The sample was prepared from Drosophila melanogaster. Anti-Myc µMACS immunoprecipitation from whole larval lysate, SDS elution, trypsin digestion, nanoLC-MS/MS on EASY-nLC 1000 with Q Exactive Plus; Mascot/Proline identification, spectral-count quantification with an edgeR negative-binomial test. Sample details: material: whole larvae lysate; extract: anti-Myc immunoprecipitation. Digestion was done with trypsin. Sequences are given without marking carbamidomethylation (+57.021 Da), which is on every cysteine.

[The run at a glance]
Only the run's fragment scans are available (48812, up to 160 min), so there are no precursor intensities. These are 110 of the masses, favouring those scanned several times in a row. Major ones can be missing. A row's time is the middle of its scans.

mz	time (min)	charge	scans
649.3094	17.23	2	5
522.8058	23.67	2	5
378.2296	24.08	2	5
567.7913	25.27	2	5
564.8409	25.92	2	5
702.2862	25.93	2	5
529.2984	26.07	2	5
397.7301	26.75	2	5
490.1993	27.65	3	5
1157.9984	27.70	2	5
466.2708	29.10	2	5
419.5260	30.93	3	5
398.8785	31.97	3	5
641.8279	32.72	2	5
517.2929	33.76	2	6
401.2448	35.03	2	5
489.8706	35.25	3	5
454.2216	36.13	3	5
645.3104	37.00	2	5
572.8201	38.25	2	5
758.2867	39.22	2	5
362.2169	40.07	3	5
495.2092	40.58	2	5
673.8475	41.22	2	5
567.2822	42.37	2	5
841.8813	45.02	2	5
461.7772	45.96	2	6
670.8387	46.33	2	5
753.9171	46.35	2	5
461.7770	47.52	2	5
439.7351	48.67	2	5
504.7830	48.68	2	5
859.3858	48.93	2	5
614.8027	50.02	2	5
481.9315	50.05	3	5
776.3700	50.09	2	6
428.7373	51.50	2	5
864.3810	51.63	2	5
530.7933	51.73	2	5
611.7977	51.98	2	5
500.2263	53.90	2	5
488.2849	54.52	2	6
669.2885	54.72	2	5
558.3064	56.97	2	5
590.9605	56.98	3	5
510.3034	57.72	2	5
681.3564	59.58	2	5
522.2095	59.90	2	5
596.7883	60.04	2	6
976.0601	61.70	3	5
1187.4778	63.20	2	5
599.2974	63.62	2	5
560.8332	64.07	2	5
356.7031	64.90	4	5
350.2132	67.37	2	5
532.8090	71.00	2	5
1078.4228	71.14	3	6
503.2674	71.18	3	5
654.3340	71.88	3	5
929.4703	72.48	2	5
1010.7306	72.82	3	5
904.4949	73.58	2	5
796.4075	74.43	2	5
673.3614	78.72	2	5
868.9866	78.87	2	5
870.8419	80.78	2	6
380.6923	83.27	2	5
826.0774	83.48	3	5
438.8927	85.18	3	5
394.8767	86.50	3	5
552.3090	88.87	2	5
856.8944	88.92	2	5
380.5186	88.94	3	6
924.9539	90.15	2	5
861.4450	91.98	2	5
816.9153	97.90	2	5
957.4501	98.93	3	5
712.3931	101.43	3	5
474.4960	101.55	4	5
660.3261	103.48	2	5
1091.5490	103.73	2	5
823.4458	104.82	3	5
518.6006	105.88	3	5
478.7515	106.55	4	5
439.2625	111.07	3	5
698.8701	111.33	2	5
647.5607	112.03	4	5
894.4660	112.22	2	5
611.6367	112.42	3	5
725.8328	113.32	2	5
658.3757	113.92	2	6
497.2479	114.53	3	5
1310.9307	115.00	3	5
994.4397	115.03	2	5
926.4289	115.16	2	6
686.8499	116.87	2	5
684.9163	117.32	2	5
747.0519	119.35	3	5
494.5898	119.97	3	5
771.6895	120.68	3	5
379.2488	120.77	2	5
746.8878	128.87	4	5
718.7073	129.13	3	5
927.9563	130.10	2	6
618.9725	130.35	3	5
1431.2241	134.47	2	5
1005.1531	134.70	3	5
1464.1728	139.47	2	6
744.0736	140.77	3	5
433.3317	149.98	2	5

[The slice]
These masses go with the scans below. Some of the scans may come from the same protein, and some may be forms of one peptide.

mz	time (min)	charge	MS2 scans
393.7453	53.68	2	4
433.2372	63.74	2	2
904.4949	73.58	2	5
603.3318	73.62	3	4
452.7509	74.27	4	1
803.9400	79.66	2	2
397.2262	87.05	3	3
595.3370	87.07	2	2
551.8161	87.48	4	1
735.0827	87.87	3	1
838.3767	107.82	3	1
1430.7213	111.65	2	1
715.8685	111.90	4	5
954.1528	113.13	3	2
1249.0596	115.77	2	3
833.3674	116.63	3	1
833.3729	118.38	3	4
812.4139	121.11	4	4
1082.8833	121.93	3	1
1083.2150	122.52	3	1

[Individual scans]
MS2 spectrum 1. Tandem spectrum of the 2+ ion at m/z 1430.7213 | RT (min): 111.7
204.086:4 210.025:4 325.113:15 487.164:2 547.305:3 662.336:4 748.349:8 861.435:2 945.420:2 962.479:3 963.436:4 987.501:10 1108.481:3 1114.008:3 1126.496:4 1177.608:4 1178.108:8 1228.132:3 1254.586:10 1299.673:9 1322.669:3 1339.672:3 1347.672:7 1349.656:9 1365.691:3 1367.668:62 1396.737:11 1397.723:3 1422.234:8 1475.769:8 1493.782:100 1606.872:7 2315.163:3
Peak identities: 547.305 -> y5+, 662.336 -> y6+, 987.501 -> y9+, 1299.673 -> y12+, 1396.737 -> y13+, 1493.782 -> y14+, 1606.872 -> y15+, 1177.608 -> y21++, 1228.132 -> y22++, 963.436 -> b8+, 1126.496 -> b9+, 1254.586 -> b10+, 1367.668 -> b11+, 1475.769 -> y14-H2O+, 1365.691 -> y24-NH3++, 945.420 -> b8-H2O+, 1108.481 -> b9-H2O+, 1349.656 -> b11-H2O+, 1339.672 -> a11+, 1422.234 -> precursor-NH3++, 748.349 -> int(PETEYK), 1178.108 -> y21++ 13C
First choice: IYETPETEYKIPPPSKPLDDLSEAK (highly likely, 90%)
Source protein: Small ribosomal subunit protein uS3 (RpS3, Q06559)

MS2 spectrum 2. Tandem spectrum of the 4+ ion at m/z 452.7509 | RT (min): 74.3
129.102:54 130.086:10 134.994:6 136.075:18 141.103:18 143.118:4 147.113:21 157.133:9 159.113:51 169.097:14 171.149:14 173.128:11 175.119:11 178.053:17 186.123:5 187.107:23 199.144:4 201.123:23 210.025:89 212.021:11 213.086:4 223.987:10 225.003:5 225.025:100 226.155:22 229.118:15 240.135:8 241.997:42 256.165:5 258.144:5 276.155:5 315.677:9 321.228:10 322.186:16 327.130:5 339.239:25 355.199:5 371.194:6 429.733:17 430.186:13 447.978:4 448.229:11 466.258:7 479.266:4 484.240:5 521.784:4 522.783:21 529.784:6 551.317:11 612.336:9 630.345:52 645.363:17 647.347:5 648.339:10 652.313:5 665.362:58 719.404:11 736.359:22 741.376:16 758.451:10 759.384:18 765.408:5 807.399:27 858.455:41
Peak identities: 147.113 -> y1+, 276.155 -> y2+, 630.345 -> y5+, 315.677 -> y5++, 759.384 -> y6+, 858.455 -> y7+, 429.733 -> y7++, 479.266 -> y8++, 522.783 -> y9++, 226.155 -> b2+, 339.239 -> b3+, 551.317 -> b5+, 665.362 -> b6+, 129.102 -> y1-H2O+, 130.086 -> y1-NH3+, 258.144 -> y2-H2O+, 612.336 -> y5-H2O+, 741.376 -> y6-H2O+, 371.194 -> y6-H2O++, 321.228 -> b3-H2O+, 647.347 -> b6-H2O+, 648.339 -> b6-NH3+, 327.130 -> int(PDN), 355.199 -> int(EPK), 484.240 -> int(EPKE)
First choice: KPLPDNVSVVEPKEEK (almost certain, 99%)
Source protein: Small ribosomal subunit protein uS3 (RpS3, Q06559)

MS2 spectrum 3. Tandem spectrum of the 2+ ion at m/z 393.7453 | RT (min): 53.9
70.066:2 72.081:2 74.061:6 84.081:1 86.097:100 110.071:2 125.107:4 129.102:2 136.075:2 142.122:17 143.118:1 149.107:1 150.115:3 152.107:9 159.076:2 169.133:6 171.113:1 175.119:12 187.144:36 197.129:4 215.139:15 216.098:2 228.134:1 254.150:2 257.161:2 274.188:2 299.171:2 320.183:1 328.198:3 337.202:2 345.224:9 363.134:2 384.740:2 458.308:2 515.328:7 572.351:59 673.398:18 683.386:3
Peak identities: 175.119 -> y1+, 274.188 -> y2+, 345.224 -> y3+, 458.308 -> y4+, 515.328 -> y5+, 572.351 -> y6+, 673.398 -> y7+, 337.202 -> y7++, 215.139 -> b2+, 257.161 -> y2-NH3+, 328.198 -> y3-NH3+, 197.129 -> b2-H2O+, 254.150 -> b3-H2O+, 187.144 -> a2+, 384.740 -> precursor-H2O++, 143.118 -> int(GL-CO), 159.076 -> int(TG), 171.113 -> int(GL), 216.098 -> int(TGG), 228.134 -> int(GGL), 299.171 -> int(GGLA), 72.081 -> imm. V, 74.061 -> imm. T, 86.097 -> imm. L/I
First choice: LTGGLAVR (almost certain, 99%)
Source protein: Small ribosomal subunit protein uS3 (RpS3, Q06559)

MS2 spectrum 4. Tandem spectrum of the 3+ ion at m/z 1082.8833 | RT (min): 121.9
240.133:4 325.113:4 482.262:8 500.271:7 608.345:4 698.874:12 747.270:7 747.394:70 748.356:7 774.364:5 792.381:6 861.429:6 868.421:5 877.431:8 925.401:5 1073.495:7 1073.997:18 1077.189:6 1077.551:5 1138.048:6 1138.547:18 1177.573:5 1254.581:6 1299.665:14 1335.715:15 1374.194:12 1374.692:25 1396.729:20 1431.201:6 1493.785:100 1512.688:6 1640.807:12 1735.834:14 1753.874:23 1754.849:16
Compared with scan 1, this peptide measures about 386.20 Da heavier. Recurring here: that scan's y12+, y13+ and y14+. Moved by the same mass: that scan's b9+ to 1512.688 (b12+ here), b11+ to 1753.874 (b14+ here).
Peak identities: 1299.665 -> y12+, 1396.729 -> y13+, 698.874 -> y13++, 1493.785 -> y14+, 747.394 -> y14++, 1374.194 -> y24++, 500.271 -> b4+, 792.381 -> b6+, 1512.688 -> b12+, 1753.874 -> b14+, 877.431 -> b14++, 482.262 -> b4-H2O+, 774.364 -> b6-H2O+, 1735.834 -> b14-H2O+, 868.421 -> b14-H2O++, 1077.189 -> precursor-NH3+++, 748.356 -> int(PETEYK), 1374.692 -> y24++ 13C
First choice: EEKIYETPETEYKIPPPSKPLDDLSEAK (about even, 60%)
Source protein: Small ribosomal subunit protein uS3 (RpS3, Q06559), if the peptide is right

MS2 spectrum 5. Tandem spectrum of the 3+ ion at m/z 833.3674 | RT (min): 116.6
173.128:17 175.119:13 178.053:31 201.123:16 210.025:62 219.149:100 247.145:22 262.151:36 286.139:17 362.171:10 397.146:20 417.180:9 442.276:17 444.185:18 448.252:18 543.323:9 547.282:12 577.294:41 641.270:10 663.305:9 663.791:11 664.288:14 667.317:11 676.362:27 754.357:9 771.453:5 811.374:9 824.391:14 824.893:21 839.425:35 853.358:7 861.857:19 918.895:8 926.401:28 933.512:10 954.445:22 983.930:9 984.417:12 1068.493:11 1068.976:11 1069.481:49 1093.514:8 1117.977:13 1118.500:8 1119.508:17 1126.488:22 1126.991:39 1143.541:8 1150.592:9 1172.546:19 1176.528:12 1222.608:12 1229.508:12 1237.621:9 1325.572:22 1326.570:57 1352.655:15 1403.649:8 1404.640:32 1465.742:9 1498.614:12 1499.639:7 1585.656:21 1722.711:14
Peak identities: 175.119 -> y1+, 448.252 -> y4+, 577.294 -> y5+, 676.362 -> y6+, 839.425 -> y7+, 954.445 -> y8+, 1069.481 -> y9+, 1229.508 -> y10+, 1326.570 -> y11+, 663.791 -> y11++, 1498.614 -> y13+, 1585.656 -> y14+, 1722.711 -> y15+, 861.857 -> y15++, 983.930 -> y17++, 1068.976 -> y19++, 1126.488 -> y20++, 247.145 -> b2+, 362.171 -> b3+, 1172.546 -> b11+, 1117.977 -> y20-NH3++, 219.149 -> a2+, 286.139 -> int(DGL), 397.146 -> int(HSGD), 417.180 -> int(DGLM), 664.288 -> y11++ 13C, 1126.991 -> y20++ 13C
First choice: FVDGLMIHSGDPCN[+0.9840]DYVETATR (almost certain, 99%)
Source protein: Small ribosomal subunit protein uS3 (RpS3, Q06559)

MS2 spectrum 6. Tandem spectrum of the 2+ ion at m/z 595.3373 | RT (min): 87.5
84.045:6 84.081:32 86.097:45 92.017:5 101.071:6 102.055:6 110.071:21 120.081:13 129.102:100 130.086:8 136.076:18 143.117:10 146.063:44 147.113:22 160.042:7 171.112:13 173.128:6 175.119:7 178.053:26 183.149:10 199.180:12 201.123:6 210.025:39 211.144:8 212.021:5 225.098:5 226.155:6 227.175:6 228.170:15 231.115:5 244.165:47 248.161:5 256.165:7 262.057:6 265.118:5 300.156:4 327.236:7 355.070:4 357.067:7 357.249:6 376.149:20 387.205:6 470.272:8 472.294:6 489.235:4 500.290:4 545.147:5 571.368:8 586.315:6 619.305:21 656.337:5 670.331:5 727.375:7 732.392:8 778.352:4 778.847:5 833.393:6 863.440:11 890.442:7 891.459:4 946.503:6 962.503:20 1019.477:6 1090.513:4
Peak identities: 147.113 -> y1+, 244.165 -> y2+, 619.305 -> y5+, 732.392 -> y6+, 863.440 -> y7+, 962.503 -> y8+, 228.170 -> b2+, 327.236 -> b3+, 571.368 -> b5+, 946.503 -> b8+, 129.102 -> y1-H2O+, 130.086 -> y1-NH3+, 226.155 -> y2-H2O+, 211.144 -> b2-NH3+, 376.149 -> int(PYD), 472.294 -> int(KVML), 489.235 -> int(LPYD), 84.081 -> imm. K-NH3, 86.097 -> imm. L/I, 136.076 -> imm. Y
First choice: VKVMLPYDPK (almost certain, 99%)
Source protein: Small ribosomal subunit protein uS3 (RpS3, Q06559)
Another precursor seems to contribute: VAEYAFQYAK/2 at m/z 595.30, with 171.112 -> b2+, 300.156 -> b3+, 656.337 -> y5+, 727.375 -> y6+, 890.442 -> y7+, 1019.477 -> y8+, 1090.513 -> y9+

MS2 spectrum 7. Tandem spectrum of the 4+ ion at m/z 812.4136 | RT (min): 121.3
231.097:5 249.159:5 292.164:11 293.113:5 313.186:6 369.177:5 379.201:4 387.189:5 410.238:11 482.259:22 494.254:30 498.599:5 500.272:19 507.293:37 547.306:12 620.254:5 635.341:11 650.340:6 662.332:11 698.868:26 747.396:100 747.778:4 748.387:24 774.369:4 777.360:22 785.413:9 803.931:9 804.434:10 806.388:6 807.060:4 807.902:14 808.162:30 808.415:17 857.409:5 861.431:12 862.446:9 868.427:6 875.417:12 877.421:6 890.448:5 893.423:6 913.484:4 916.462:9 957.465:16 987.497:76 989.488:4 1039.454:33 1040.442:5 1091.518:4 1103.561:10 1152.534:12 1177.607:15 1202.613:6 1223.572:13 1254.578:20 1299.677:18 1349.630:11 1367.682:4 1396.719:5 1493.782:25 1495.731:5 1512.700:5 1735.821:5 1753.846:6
Compared with scan 1, the neutral mass is about 386.20 Da heavier. The peaks in common include that scan's y5+, y6+, y9+, y12+, y13+, y14+ and y21++. Moved by the same mass: scan 1's b8+ to 1349.630 (b11+ here), b9+ to 1512.700 (b12+ here), b11+ to 1753.846 (b14+ here).
Peak identities: 547.306 -> y5+, 662.332 -> y6+, 777.360 -> y7+, 890.448 -> y8+, 987.497 -> y9+, 494.254 -> y9++, 1202.613 -> y11+, 1299.677 -> y12+, 650.340 -> y12++, 1396.719 -> y13+, 698.868 -> y13++, 1493.782 -> y14+, 747.396 -> y14++, 498.599 -> y14+++, 803.931 -> y15++, 1177.607 -> y21++, 785.413 -> y21+++, 916.462 -> y24+++, 387.189 -> b3+, 500.272 -> b4+, 893.423 -> b7+, 1349.630 -> b11+, 1512.700 -> b12+, 1753.846 -> b14+, 877.421 -> b14++, 862.446 -> b22+++, 369.177 -> b3-H2O+, 482.259 -> b4-H2O+, 774.369 -> b6-H2O+, 875.417 -> b7-H2O+, 1735.821 -> b14-H2O+, 868.427 -> b14-H2O++, 231.097 -> a2+, 807.902 -> precursor-H2O++++, 808.162 -> precursor-NH3++++, 292.164 -> int(YK), 293.113 -> int(YE), 313.186 -> int(PSK), 410.238 -> int(PPSK), 507.293 -> int(PPPSK), 620.254 -> int(PETEY), 804.434 -> y15++ 13C, 808.415 -> precursor-NH3++++ 13C
First choice: EEKIYETPETEYKIPPPSKPLDDLSEAK (almost certain, 99%)
Source protein: Small ribosomal subunit protein uS3 (RpS3, Q06559)

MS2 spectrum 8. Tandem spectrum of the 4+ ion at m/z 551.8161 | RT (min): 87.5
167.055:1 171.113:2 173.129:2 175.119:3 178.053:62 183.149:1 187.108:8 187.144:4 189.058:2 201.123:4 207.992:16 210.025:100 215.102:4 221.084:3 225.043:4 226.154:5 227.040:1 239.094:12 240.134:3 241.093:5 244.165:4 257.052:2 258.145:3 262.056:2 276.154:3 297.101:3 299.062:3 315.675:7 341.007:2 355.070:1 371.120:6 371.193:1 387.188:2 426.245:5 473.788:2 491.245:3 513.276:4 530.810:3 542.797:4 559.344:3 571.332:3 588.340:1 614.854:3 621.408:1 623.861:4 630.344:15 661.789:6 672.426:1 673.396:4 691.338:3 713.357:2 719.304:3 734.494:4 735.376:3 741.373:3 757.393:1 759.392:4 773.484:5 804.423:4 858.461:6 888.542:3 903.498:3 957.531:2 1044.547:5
Peak identities: 276.154 -> y2+, 630.344 -> y5+, 315.675 -> y5++, 759.392 -> y6+, 858.461 -> y7+, 957.531 -> y8+, 1044.547 -> y9+, 735.376 -> y13++, 171.113 -> b2+, 621.408 -> b6+, 734.494 -> b7+, 473.788 -> b9++, 530.810 -> b10++, 623.861 -> b12++, 673.396 -> b13++, 258.145 -> y2-H2O+, 387.188 -> y3-H2O+, 741.373 -> y6-H2O+, 371.193 -> y6-H2O++, 571.332 -> b11-H2O++, 614.854 -> b12-H2O++
First choice: IGPKKPLPDNVSVVEPKEEK selected as M+1 (almost certain, 99%)
Source protein: Small ribosomal subunit protein uS3 (RpS3, Q06559)

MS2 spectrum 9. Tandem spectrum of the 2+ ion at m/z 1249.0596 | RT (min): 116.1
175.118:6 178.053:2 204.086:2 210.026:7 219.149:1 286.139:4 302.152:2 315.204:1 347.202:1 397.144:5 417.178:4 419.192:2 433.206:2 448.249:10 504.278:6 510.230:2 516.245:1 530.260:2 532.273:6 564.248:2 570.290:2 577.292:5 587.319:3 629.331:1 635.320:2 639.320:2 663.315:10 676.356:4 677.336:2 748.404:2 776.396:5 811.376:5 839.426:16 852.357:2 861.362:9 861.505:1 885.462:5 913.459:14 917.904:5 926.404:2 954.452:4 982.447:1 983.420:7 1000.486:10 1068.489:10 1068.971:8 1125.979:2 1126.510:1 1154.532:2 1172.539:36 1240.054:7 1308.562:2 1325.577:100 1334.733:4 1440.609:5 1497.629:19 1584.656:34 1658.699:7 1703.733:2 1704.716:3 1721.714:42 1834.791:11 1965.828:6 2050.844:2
Relative to scan 5, this peptide measures about 0.98 Da lighter. Shared peaks include that scan's b11+, y1+, y4+, y5+, y6+, y7+ and y8+. Moved by the same mass: that scan's y9+ to 1068.489, y11+ to 1325.577, y13+ to 1497.629, y14+ to 1584.656, y15+ to 1721.714.
Peak identities: 175.118 -> y1+, 347.202 -> y3+, 448.249 -> y4+, 577.292 -> y5+, 676.356 -> y6+, 839.426 -> y7+, 954.452 -> y8+, 1068.489 -> y9+, 1325.577 -> y11+, 1440.609 -> y12+, 1497.629 -> y13+, 1584.656 -> y14+, 1721.714 -> y15+, 861.362 -> y15++, 1834.791 -> y16+, 917.904 -> y16++, 1965.828 -> y17+, 983.420 -> y17++, 1125.979 -> y20++, 419.192 -> b4+, 532.273 -> b5+, 663.315 -> b6+, 776.396 -> b7+, 913.459 -> b8+, 1000.486 -> b9+, 1172.539 -> b11+, 1658.699 -> b15+, 1308.562 -> y11-NH3+, 852.357 -> y15-H2O++, 1154.532 -> b11-H2O+, 219.149 -> a2+, 504.278 -> a5+, 635.320 -> a6+, 748.404 -> a7+, 885.462 -> a8+, 1240.054 -> precursor-H2O++, 286.139 -> int(DGL), 302.152 -> int(GLM), 397.144 -> int(HSGD), 417.178 -> int(DGLM)
First choice: FVDGLMIHSGDPCNDYVETATR (almost certain, 99%)
Source protein: Small ribosomal subunit protein uS3 (RpS3, Q06559)

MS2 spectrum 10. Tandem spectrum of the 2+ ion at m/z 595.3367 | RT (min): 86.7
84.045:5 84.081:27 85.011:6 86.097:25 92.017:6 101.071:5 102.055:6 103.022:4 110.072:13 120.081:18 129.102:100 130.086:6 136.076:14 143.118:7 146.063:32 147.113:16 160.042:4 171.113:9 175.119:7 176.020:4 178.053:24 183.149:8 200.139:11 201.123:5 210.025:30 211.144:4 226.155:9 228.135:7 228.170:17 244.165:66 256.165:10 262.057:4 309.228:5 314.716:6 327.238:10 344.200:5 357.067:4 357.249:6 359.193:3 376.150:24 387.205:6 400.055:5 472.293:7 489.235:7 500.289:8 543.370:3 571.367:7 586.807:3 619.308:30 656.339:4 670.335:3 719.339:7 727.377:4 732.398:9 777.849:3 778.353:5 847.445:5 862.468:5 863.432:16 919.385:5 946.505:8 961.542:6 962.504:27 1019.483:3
The same precursor as scan 6. Recurring here: that scan's b5+, b8+, y1+, y2+, y5+, y6+, y7+ and y8+.
Peak identities: 147.113 -> y1+, 244.165 -> y2+, 359.193 -> y3+, 619.308 -> y5+, 732.398 -> y6+, 863.432 -> y7+, 962.504 -> y8+, 228.170 -> b2+, 327.238 -> b3+, 571.367 -> b5+, 946.505 -> b8+, 129.102 -> y1-H2O+, 130.086 -> y1-NH3+, 226.155 -> y2-H2O+, 211.144 -> b2-NH3+, 309.228 -> b3-H2O+, 543.370 -> a5+, 344.200 -> int(VML), 376.150 -> int(PYD), 472.293 -> int(KVML), 489.235 -> int(LPYD), 84.081 -> imm. K-NH3, 86.097 -> imm. L/I, 136.076 -> imm. Y
First choice: VKVMLPYDPK (almost certain, 99%)
Source protein: Small ribosomal subunit protein uS3 (RpS3, Q06559)

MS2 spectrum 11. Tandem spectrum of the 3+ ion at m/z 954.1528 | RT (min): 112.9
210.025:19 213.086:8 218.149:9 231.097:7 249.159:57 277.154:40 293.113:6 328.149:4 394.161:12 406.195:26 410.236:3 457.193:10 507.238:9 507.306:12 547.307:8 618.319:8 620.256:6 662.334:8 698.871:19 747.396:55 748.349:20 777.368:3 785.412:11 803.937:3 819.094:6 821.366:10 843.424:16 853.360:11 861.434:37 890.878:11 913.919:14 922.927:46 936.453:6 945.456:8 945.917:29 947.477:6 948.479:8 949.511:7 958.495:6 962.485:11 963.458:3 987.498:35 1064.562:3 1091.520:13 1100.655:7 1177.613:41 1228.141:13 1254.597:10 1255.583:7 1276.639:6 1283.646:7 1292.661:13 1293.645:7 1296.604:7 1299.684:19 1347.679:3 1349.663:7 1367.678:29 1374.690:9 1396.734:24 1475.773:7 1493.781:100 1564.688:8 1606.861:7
Same neutral mass as scan 1, in a different charge state. Recurring here: that scan's y6+, y9+, y12+, y13+, y14+, y15+, y21++ and y22++.
Peak identities: 218.149 -> y2+, 547.307 -> y5+, 662.334 -> y6+, 777.368 -> y7+, 987.498 -> y9+, 1299.684 -> y12+, 1396.734 -> y13+, 698.871 -> y13++, 1493.781 -> y14+, 747.396 -> y14++, 1606.861 -> y15+, 803.937 -> y15++, 949.511 -> y17++, 1064.562 -> y19++, 1177.613 -> y21++, 1228.141 -> y22++, 819.094 -> y22+++, 1292.661 -> y23++, 277.154 -> b2+, 406.195 -> b3+, 507.238 -> b4+, 1254.597 -> b10+, 1367.678 -> b11+, 1475.773 -> y14-H2O+, 1283.646 -> y23-H2O++, 1349.663 -> b11-H2O+, 249.159 -> a2+, 948.479 -> precursor-NH3+++, 213.086 -> int(ET-H2O), 231.097 -> int(ET), 293.113 -> int(YE), 328.149 -> int(ETP), 394.161 -> int(YET), 457.193 -> int(ETPE), 620.256 -> int(PETEY), 748.349 -> int(PETEYK)
First choice: IYETPETEYKIPPPSKPLDDLSEAK (almost certain, 99%)
Source protein: Small ribosomal subunit protein uS3 (RpS3, Q06559)

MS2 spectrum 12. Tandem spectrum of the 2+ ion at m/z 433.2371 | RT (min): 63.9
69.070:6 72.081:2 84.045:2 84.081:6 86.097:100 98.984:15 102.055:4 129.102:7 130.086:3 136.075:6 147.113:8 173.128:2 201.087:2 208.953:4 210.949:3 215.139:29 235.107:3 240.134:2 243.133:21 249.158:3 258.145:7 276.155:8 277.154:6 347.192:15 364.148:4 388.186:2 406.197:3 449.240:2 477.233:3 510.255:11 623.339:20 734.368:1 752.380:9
Peak identities: 147.113 -> y1+, 276.155 -> y2+, 347.192 -> y3+, 510.255 -> y4+, 623.339 -> y5+, 752.380 -> y6+, 243.133 -> b2+, 129.102 -> y1-H2O+, 130.086 -> y1-NH3+, 258.145 -> y2-H2O+, 734.368 -> y6-H2O+, 215.139 -> a2+, 201.087 -> int(AE), 235.107 -> int(YA), 249.158 -> int(LY-CO), 277.154 -> int(LY), 364.148 -> int(YAE), 388.186 -> int(ELY-H2O), 406.197 -> int(ELY), 477.233 -> int(ELYA), 84.045 -> imm. E-H2O, 84.081 -> imm. K-NH3, 86.097 -> imm. L/I, 102.055 -> imm. E, 136.075 -> imm. Y
First choice: IELYAEK (almost certain, 99%)
Source protein: Small ribosomal subunit protein uS3 (RpS3, Q06559)

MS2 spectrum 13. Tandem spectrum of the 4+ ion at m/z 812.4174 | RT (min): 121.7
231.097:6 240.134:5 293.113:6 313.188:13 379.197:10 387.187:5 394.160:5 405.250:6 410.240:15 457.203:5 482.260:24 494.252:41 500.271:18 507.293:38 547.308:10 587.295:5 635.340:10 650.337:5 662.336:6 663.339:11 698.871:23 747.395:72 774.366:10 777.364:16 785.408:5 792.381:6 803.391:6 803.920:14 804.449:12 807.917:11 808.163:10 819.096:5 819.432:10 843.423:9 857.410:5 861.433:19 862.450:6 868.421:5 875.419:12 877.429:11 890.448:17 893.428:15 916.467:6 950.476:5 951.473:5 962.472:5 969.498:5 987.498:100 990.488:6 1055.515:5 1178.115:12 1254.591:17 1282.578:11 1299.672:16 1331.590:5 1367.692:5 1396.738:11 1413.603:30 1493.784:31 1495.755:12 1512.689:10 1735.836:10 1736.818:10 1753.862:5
Same precursor as scan 7 and at about the same time. The peaks in common include that scan's y12+, y12++, y13+, y13++, y14+, y14++, y21+++ and y24+++.
Peak identities: 547.308 -> y5+, 662.336 -> y6+, 777.364 -> y7+, 890.448 -> y8+, 987.498 -> y9+, 494.252 -> y9++, 1299.672 -> y12+, 650.337 -> y12++, 1396.738 -> y13+, 698.871 -> y13++, 1493.784 -> y14+, 747.395 -> y14++, 785.408 -> y21+++, 819.096 -> y22+++, 916.467 -> y24+++, 387.187 -> b3+, 500.271 -> b4+, 663.339 -> b5+, 792.381 -> b6+, 893.428 -> b7+, 990.488 -> b8+, 1512.689 -> b12+, 1753.862 -> b14+, 877.429 -> b14++, 862.450 -> b22+++, 969.498 -> y9-H2O+, 482.260 -> b4-H2O+, 774.366 -> b6-H2O+, 875.419 -> b7-H2O+, 1331.590 -> b11-H2O+, 1735.836 -> b14-H2O+, 1736.818 -> b14-NH3+, 868.421 -> b14-H2O++, 231.097 -> a2+, 635.340 -> a5+, 807.917 -> precursor-H2O++++, 808.163 -> precursor-NH3++++, 293.113 -> int(YE), 313.188 -> int(PSK), 379.197 -> int(PPPS), 394.160 -> int(YET), 405.250 -> int(KIY), 410.240 -> int(PPSK), 507.293 -> int(PPPSK), 819.432 -> y22+++ 13C
First choice: EEKIYETPETEYKIPPPSKPLDDLSEAK (highly likely, 90%)
Source protein: Small ribosomal subunit protein uS3 (RpS3, Q06559)

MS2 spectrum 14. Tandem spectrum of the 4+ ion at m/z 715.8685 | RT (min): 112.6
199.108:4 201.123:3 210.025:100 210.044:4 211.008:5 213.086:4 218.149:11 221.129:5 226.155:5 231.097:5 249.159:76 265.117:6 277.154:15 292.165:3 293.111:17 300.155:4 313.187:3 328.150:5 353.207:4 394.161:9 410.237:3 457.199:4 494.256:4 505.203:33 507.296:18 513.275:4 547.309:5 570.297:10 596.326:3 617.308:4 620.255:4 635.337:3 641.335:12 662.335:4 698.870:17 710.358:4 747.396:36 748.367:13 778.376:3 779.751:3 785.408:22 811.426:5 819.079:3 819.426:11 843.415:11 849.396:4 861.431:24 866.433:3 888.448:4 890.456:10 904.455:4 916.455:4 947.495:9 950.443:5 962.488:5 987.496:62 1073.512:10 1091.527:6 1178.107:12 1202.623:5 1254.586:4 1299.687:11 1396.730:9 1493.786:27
Same neutral mass as scan 11, at another charge and at about the same time. Shared peaks include that scan's y6+, y9+, y12+, y13+, y13++, y14+, y14++ and y22+++.
Peak identities: 218.149 -> y2+, 547.309 -> y5+, 662.335 -> y6+, 890.456 -> y8+, 987.496 -> y9+, 494.256 -> y9++, 1202.623 -> y11+, 1299.687 -> y12+, 1396.730 -> y13+, 698.870 -> y13++, 1493.786 -> y14+, 747.396 -> y14++, 785.408 -> y21+++, 819.079 -> y22+++, 916.455 -> y24+++, 277.154 -> b2+, 1254.586 -> b10+, 201.123 -> y2-NH3+, 641.335 -> y12-H2O++, 249.159 -> a2+, 199.108 -> int(TP), 213.086 -> int(ET-H2O), 226.155 -> int(KP), 231.097 -> int(ET), 265.117 -> int(YE-CO), 292.165 -> int(YK), 293.111 -> int(YE), 313.187 -> int(PSK), 328.150 -> int(ETP), 394.161 -> int(YET), 410.237 -> int(PPSK), 507.296 -> int(PPPSK), 620.255 -> int(PETEY)
First choice: IYETPETEYKIPPPSKPLDDLSEAK (almost certain, 99%)
Source protein: Small ribosomal subunit protein uS3 (RpS3, Q06559)

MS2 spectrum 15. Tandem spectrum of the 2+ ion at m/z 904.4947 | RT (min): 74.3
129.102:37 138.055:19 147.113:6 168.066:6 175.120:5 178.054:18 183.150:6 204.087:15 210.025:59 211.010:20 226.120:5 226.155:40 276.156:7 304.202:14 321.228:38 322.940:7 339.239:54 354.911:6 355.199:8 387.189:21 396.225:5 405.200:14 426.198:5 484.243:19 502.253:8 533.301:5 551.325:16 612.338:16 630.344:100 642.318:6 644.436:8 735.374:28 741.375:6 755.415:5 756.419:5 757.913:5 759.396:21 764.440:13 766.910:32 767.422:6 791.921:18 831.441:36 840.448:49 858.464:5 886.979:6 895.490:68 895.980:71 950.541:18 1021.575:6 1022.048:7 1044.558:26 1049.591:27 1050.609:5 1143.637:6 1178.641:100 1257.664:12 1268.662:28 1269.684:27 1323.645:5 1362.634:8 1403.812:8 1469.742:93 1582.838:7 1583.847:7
Same neutral mass as scan 2, at another charge and at about the same time. Shared peaks include that scan's b2+, b3+, b5+, y1+, y2+, y5+, y6+ and y7+.
Peak identities: 147.113 -> y1+, 276.156 -> y2+, 405.200 -> y3+, 533.301 -> y4+, 630.344 -> y5+, 759.396 -> y6+, 858.464 -> y7+, 1044.558 -> y9+, 1143.637 -> y10+, 1257.664 -> y11+, 1469.742 -> y13+, 735.374 -> y13++, 1582.838 -> y14+, 791.921 -> y14++, 840.448 -> y15++, 226.155 -> b2+, 339.239 -> b3+, 551.325 -> b5+, 764.440 -> b7+, 950.541 -> b9+, 1049.591 -> b10+, 1178.641 -> b11+, 1403.812 -> b13+, 766.910 -> b14++, 831.441 -> b15++, 129.102 -> y1-H2O+, 387.189 -> y3-H2O+, 612.338 -> y5-H2O+, 741.375 -> y6-H2O+, 321.228 -> b3-H2O+, 757.913 -> b14-H2O++, 895.490 -> precursor-H2O++, 895.980 -> precursor-NH3++, 355.199 -> int(EPK), 426.198 -> int(PDNV), 484.243 -> int(EPKE), 1583.847 -> y14+ 13C
First choice: KPLPDNVSVVEPKEEK (almost certain, 99%)
Source protein: Small ribosomal subunit protein uS3 (RpS3, Q06559)

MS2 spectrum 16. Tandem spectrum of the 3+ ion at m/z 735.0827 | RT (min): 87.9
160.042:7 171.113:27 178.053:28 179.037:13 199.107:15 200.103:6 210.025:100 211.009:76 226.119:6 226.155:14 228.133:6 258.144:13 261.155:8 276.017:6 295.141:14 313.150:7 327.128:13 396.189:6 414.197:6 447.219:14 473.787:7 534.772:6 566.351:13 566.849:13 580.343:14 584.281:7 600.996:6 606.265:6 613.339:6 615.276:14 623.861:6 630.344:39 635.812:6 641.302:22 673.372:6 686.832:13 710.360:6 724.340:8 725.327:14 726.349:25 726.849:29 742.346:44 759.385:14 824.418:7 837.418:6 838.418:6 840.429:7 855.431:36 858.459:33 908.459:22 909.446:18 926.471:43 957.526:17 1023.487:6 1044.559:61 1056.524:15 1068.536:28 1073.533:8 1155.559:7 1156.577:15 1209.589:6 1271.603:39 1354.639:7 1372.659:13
Compared with scan 15, this peptide measures about 395.25 Da heavier. Recurring here: that scan's y5+, y6+, y7+ and y9+.
Peak identities: 630.344 -> y5+, 759.385 -> y6+, 858.459 -> y7+, 957.526 -> y8+, 1044.559 -> y9+, 171.113 -> b2+, 473.787 -> b9++, 580.343 -> b11++, 623.861 -> b12++, 258.144 -> y2-H2O+, 327.128 -> int(PDN)
First choice: IGPKKPLPDNVSVVEPKEEK (highly likely, 90%)
Source protein: Small ribosomal subunit protein uS3 (RpS3, Q06559)

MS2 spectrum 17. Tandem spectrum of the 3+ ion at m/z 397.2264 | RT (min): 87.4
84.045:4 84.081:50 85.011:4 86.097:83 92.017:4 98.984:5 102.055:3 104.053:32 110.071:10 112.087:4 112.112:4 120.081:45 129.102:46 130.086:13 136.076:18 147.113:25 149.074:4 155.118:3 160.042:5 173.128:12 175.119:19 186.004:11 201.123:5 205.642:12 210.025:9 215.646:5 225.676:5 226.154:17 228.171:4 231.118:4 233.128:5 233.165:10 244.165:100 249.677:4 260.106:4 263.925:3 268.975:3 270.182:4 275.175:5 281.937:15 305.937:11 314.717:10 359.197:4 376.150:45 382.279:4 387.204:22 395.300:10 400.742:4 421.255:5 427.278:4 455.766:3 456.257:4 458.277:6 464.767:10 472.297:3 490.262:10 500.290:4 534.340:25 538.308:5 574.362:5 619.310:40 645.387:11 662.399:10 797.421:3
Same neutral mass as scan 10, in a different charge state. Recurring here: scan 10's b2+, y1+, y2+, y3+ and y5+.
Peak identities: 147.113 -> y1+, 244.165 -> y2+, 359.197 -> y3+, 619.310 -> y5+, 228.171 -> b2+, 458.277 -> b4+, 129.102 -> y1-H2O+, 130.086 -> y1-NH3+, 226.154 -> y2-H2O+, 155.118 -> b3-H2O++, 376.150 -> int(PYD), 472.297 -> int(KVML), 84.081 -> imm. K-NH3, 86.097 -> imm. L/I, 104.053 -> imm. M, 136.076 -> imm. Y
First choice: VKVMLPYDPK (almost certain, 99%)
Source protein: Small ribosomal subunit protein uS3 (RpS3, Q06559)

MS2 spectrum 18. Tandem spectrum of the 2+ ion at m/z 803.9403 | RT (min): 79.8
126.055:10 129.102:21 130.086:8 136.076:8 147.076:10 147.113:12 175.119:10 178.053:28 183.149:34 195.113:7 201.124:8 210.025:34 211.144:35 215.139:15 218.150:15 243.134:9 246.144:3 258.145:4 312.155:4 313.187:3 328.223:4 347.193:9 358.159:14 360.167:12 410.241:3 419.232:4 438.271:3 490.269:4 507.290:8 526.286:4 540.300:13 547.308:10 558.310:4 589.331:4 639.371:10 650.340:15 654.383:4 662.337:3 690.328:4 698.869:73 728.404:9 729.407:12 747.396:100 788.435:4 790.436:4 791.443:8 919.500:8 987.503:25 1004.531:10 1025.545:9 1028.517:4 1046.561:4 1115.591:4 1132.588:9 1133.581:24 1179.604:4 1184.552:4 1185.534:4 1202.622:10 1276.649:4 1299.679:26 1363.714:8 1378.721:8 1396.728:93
Against scan 1, the neutral mass is about 1253.56 Da lighter. The peaks in common include scan 1's y5+, y6+, y9+, y12+ and y13+.
Peak identities: 147.113 -> y1+, 218.150 -> y2+, 347.193 -> y3+, 547.308 -> y5+, 662.337 -> y6+, 987.503 -> y9+, 1115.591 -> y10+, 1202.622 -> y11+, 1299.679 -> y12+, 650.340 -> y12++, 1396.728 -> y13+, 698.869 -> y13++, 747.396 -> y14++, 211.144 -> b2+, 129.102 -> y1-H2O+, 130.086 -> y1-NH3+, 201.124 -> y2-NH3+, 1378.721 -> y13-H2O+, 183.149 -> a2+, 195.113 -> int(PP), 313.187 -> int(PSK), 410.241 -> int(PPSK), 507.290 -> int(PPPSK)
First choice: IPPPSKPLDDLSEAK (almost certain, 99%)
Source protein: Small ribosomal subunit protein uS3 (RpS3, Q06559)

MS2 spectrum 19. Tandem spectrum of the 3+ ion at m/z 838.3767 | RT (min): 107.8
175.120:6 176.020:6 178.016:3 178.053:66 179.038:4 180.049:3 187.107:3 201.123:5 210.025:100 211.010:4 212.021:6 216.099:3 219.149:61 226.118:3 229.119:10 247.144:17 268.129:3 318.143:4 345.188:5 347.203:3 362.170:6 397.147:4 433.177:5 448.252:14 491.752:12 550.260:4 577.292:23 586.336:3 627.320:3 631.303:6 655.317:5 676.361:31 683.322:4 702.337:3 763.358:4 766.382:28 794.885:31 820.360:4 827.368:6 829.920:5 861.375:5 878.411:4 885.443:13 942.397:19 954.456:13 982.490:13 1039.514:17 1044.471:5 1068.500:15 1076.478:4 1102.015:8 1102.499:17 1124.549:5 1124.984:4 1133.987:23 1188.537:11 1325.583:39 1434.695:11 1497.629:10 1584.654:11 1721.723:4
Against scan 9, the neutral mass is about 16.00 Da heavier. Recurring here: that scan's y6+, y8+, y9+, y11+, y13+, y14+, y15+ and y15++. Moved by the same mass, divided by the ion's charge: that scan's b11+ to 1188.537, y20++ to 1133.987.
Peak identities: 175.120 -> y1+, 347.203 -> y3+, 448.252 -> y4+, 577.292 -> y5+, 676.361 -> y6+, 954.456 -> y8+, 1068.500 -> y9+, 1325.583 -> y11+, 1497.629 -> y13+, 1584.654 -> y14+, 1721.723 -> y15+, 861.375 -> y15++, 1076.478 -> y19++, 1133.987 -> y20++, 247.144 -> b2+, 362.170 -> b3+, 1188.537 -> b11+, 1044.471 -> y19-CH4SO++, 1124.984 -> y20-H2O++, 219.149 -> a2+, 397.147 -> int(HSGD), 433.177 -> int(DGLM[+15.9949])
First choice: FVDGLM[+15.9949]IHSGDPCNDYVETATR (almost certain, 99%)
Source protein: Small ribosomal subunit protein uS3 (RpS3, Q06559)

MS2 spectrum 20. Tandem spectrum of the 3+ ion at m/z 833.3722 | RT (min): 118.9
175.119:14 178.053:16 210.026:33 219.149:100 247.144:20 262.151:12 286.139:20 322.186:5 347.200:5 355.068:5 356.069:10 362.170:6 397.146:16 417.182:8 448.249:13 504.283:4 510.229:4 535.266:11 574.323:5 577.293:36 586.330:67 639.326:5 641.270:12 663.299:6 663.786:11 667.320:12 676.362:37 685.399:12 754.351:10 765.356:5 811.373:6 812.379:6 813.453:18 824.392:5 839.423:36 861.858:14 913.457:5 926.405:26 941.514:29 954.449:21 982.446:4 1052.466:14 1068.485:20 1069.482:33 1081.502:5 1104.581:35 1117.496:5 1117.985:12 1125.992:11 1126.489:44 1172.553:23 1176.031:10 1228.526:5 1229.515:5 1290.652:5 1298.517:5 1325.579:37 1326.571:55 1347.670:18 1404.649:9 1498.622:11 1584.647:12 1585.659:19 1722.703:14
Same precursor as scan 5, but 2 min later. Shared peaks include that scan's y10+, y11+, y11++, y13+, y14+, y15+, y15++ and y20++.
Peak identities: 175.119 -> y1+, 347.200 -> y3+, 448.249 -> y4+, 577.293 -> y5+, 676.362 -> y6+, 839.423 -> y7+, 954.449 -> y8+, 1069.482 -> y9+, 1229.515 -> y10+, 1326.571 -> y11+, 663.786 -> y11++, 1498.622 -> y13+, 1585.659 -> y14+, 1722.703 -> y15+, 861.858 -> y15++, 1126.489 -> y20++, 1176.031 -> y21++, 247.144 -> b2+, 362.170 -> b3+, 913.457 -> b8+, 1172.553 -> b11+, 1052.466 -> y9-NH3+, 1117.496 -> y20-H2O++, 1117.985 -> y20-NH3++, 219.149 -> a2+, 286.139 -> int(DGL), 397.146 -> int(HSGD), 417.182 -> int(DGLM)
First choice: FVDGLMIHSGDPCN[+0.9840]DYVETATR (almost certain, 98%)
Source protein: Small ribosomal subunit protein uS3 (RpS3, Q06559)

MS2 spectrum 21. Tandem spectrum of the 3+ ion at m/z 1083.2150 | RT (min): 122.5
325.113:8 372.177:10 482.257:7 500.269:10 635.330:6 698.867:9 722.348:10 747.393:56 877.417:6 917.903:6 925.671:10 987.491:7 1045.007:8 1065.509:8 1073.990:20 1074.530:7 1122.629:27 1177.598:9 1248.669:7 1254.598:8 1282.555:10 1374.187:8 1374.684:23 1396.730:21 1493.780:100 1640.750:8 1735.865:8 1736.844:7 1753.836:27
Peak identities: 987.491 -> y9+, 1396.730 -> y13+, 698.867 -> y13++, 1493.780 -> y14+, 747.393 -> y14++, 1177.598 -> y21++, 1374.187 -> y24++, 500.269 -> b4+, 1640.750 -> b13+, 1753.836 -> b14+, 877.417 -> b14++, 482.257 -> b4-H2O+, 1735.865 -> b14-H2O+, 1736.844 -> b14-NH3+, 1374.684 -> y24++ 13C
First choice: EEKIYETPETEYKIPPPSKPLDDLSEAK selected as M+1 (about even, 60%)
Source protein: Small ribosomal subunit protein uS3 (RpS3, Q06559), if the peptide is right

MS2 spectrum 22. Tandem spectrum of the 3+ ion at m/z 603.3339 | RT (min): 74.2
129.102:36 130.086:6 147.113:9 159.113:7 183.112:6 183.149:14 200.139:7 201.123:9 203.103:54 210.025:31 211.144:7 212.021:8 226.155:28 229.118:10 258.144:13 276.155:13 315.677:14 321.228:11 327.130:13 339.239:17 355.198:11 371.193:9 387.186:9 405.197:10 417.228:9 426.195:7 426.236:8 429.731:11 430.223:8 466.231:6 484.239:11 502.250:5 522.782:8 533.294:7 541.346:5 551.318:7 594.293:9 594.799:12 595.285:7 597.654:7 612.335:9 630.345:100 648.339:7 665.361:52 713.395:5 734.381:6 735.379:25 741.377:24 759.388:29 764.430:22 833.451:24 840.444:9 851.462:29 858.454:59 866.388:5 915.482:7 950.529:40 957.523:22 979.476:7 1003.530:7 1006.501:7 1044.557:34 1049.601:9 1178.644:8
The same neutral mass as scan 15, in a different charge state and at about the same time. The peaks in common include scan 15's y3+, y4+, y5+, y6+, y7+, y9+, y13++ and y15++.
Peak identities: 147.113 -> y1+, 276.155 -> y2+, 405.197 -> y3+, 203.103 -> y3++, 533.294 -> y4+, 630.345 -> y5+, 315.677 -> y5++, 759.388 -> y6+, 858.454 -> y7+, 429.731 -> y7++, 957.523 -> y8+, 1044.557 -> y9+, 522.782 -> y9++, 735.379 -> y13++, 840.444 -> y15++, 226.155 -> b2+, 339.239 -> b3+, 551.318 -> b5+, 665.361 -> b6+, 764.430 -> b7+, 851.462 -> b8+, 426.236 -> b8++, 950.529 -> b9+, 1049.601 -> b10+, 1178.644 -> b11+, 129.102 -> y1-H2O+, 130.086 -> y1-NH3+, 258.144 -> y2-H2O+, 387.186 -> y3-H2O+, 612.335 -> y5-H2O+, 741.377 -> y6-H2O+, 371.193 -> y6-H2O++, 321.228 -> b3-H2O+, 648.339 -> b6-NH3+, 833.451 -> b8-H2O+, 417.228 -> b8-H2O++, 597.654 -> precursor-NH3+++, 183.149 -> int(PL-CO), 201.123 -> int(VE-CO), 211.144 -> int(PL), 229.118 -> int(VE), 327.130 -> int(PDN), 355.198 -> int(EPK), 426.195 -> int(PDNV), 484.239 -> int(EPKE)
First choice: KPLPDNVSVVEPKEEK (almost certain, 99%)
Source protein: Small ribosomal subunit protein uS3 (RpS3, Q06559)

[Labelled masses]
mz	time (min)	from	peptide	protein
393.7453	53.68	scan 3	LTGGLAVR	RpS3
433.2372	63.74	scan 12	IELYAEK	RpS3
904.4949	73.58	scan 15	KPLPDNVSVVEPKEEK	RpS3
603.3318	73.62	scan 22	KPLPDNVSVVEPKEEK	RpS3
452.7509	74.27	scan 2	KPLPDNVSVVEPKEEK	RpS3
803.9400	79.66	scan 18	IPPPSKPLDDLSEAK	RpS3
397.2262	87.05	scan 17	VKVMLPYDPK	RpS3
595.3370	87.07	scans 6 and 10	VKVMLPYDPK	RpS3
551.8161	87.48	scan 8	IGPKKPLPDNVSVVEPKEEK selected as M+1	RpS3
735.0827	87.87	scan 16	IGPKKPLPDNVSVVEPKEEK	RpS3
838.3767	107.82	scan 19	FVDGLM[+15.9949]IHSGDPCNDYVETATR	RpS3
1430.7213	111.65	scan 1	IYETPETEYKIPPPSKPLDDLSEAK	RpS3
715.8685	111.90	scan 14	IYETPETEYKIPPPSKPLDDLSEAK	RpS3
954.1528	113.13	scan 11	IYETPETEYKIPPPSKPLDDLSEAK	RpS3
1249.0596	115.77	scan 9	FVDGLMIHSGDPCNDYVETATR	RpS3
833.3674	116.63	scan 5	FVDGLMIHSGDPCN[+0.9840]DYVETATR	RpS3
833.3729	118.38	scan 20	FVDGLMIHSGDPCN[+0.9840]DYVETATR	RpS3
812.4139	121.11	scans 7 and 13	EEKIYETPETEYKIPPPSKPLDDLSEAK	RpS3
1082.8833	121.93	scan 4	EEKIYETPETEYKIPPPSKPLDDLSEAK (uncertain)	RpS3, if the peptide is right
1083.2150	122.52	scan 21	EEKIYETPETEYKIPPPSKPLDDLSEAK selected as M+1 (uncertain)	RpS3, if the peptide is right

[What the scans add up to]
- Scans 1, 2, 3, 5, 6, 7, 8, 9, 10, 11, 12, 13, 14, 15, 16, 17, 18, 19, 20 and 22: 9 peptides of Small ribosomal subunit protein uS3 (RpS3, Q06559). These scans cover residues 86-92, 111-118, 154-175, 188-197 and 200-244 of its 246 residues. Scans 4 and 21 may belong here too.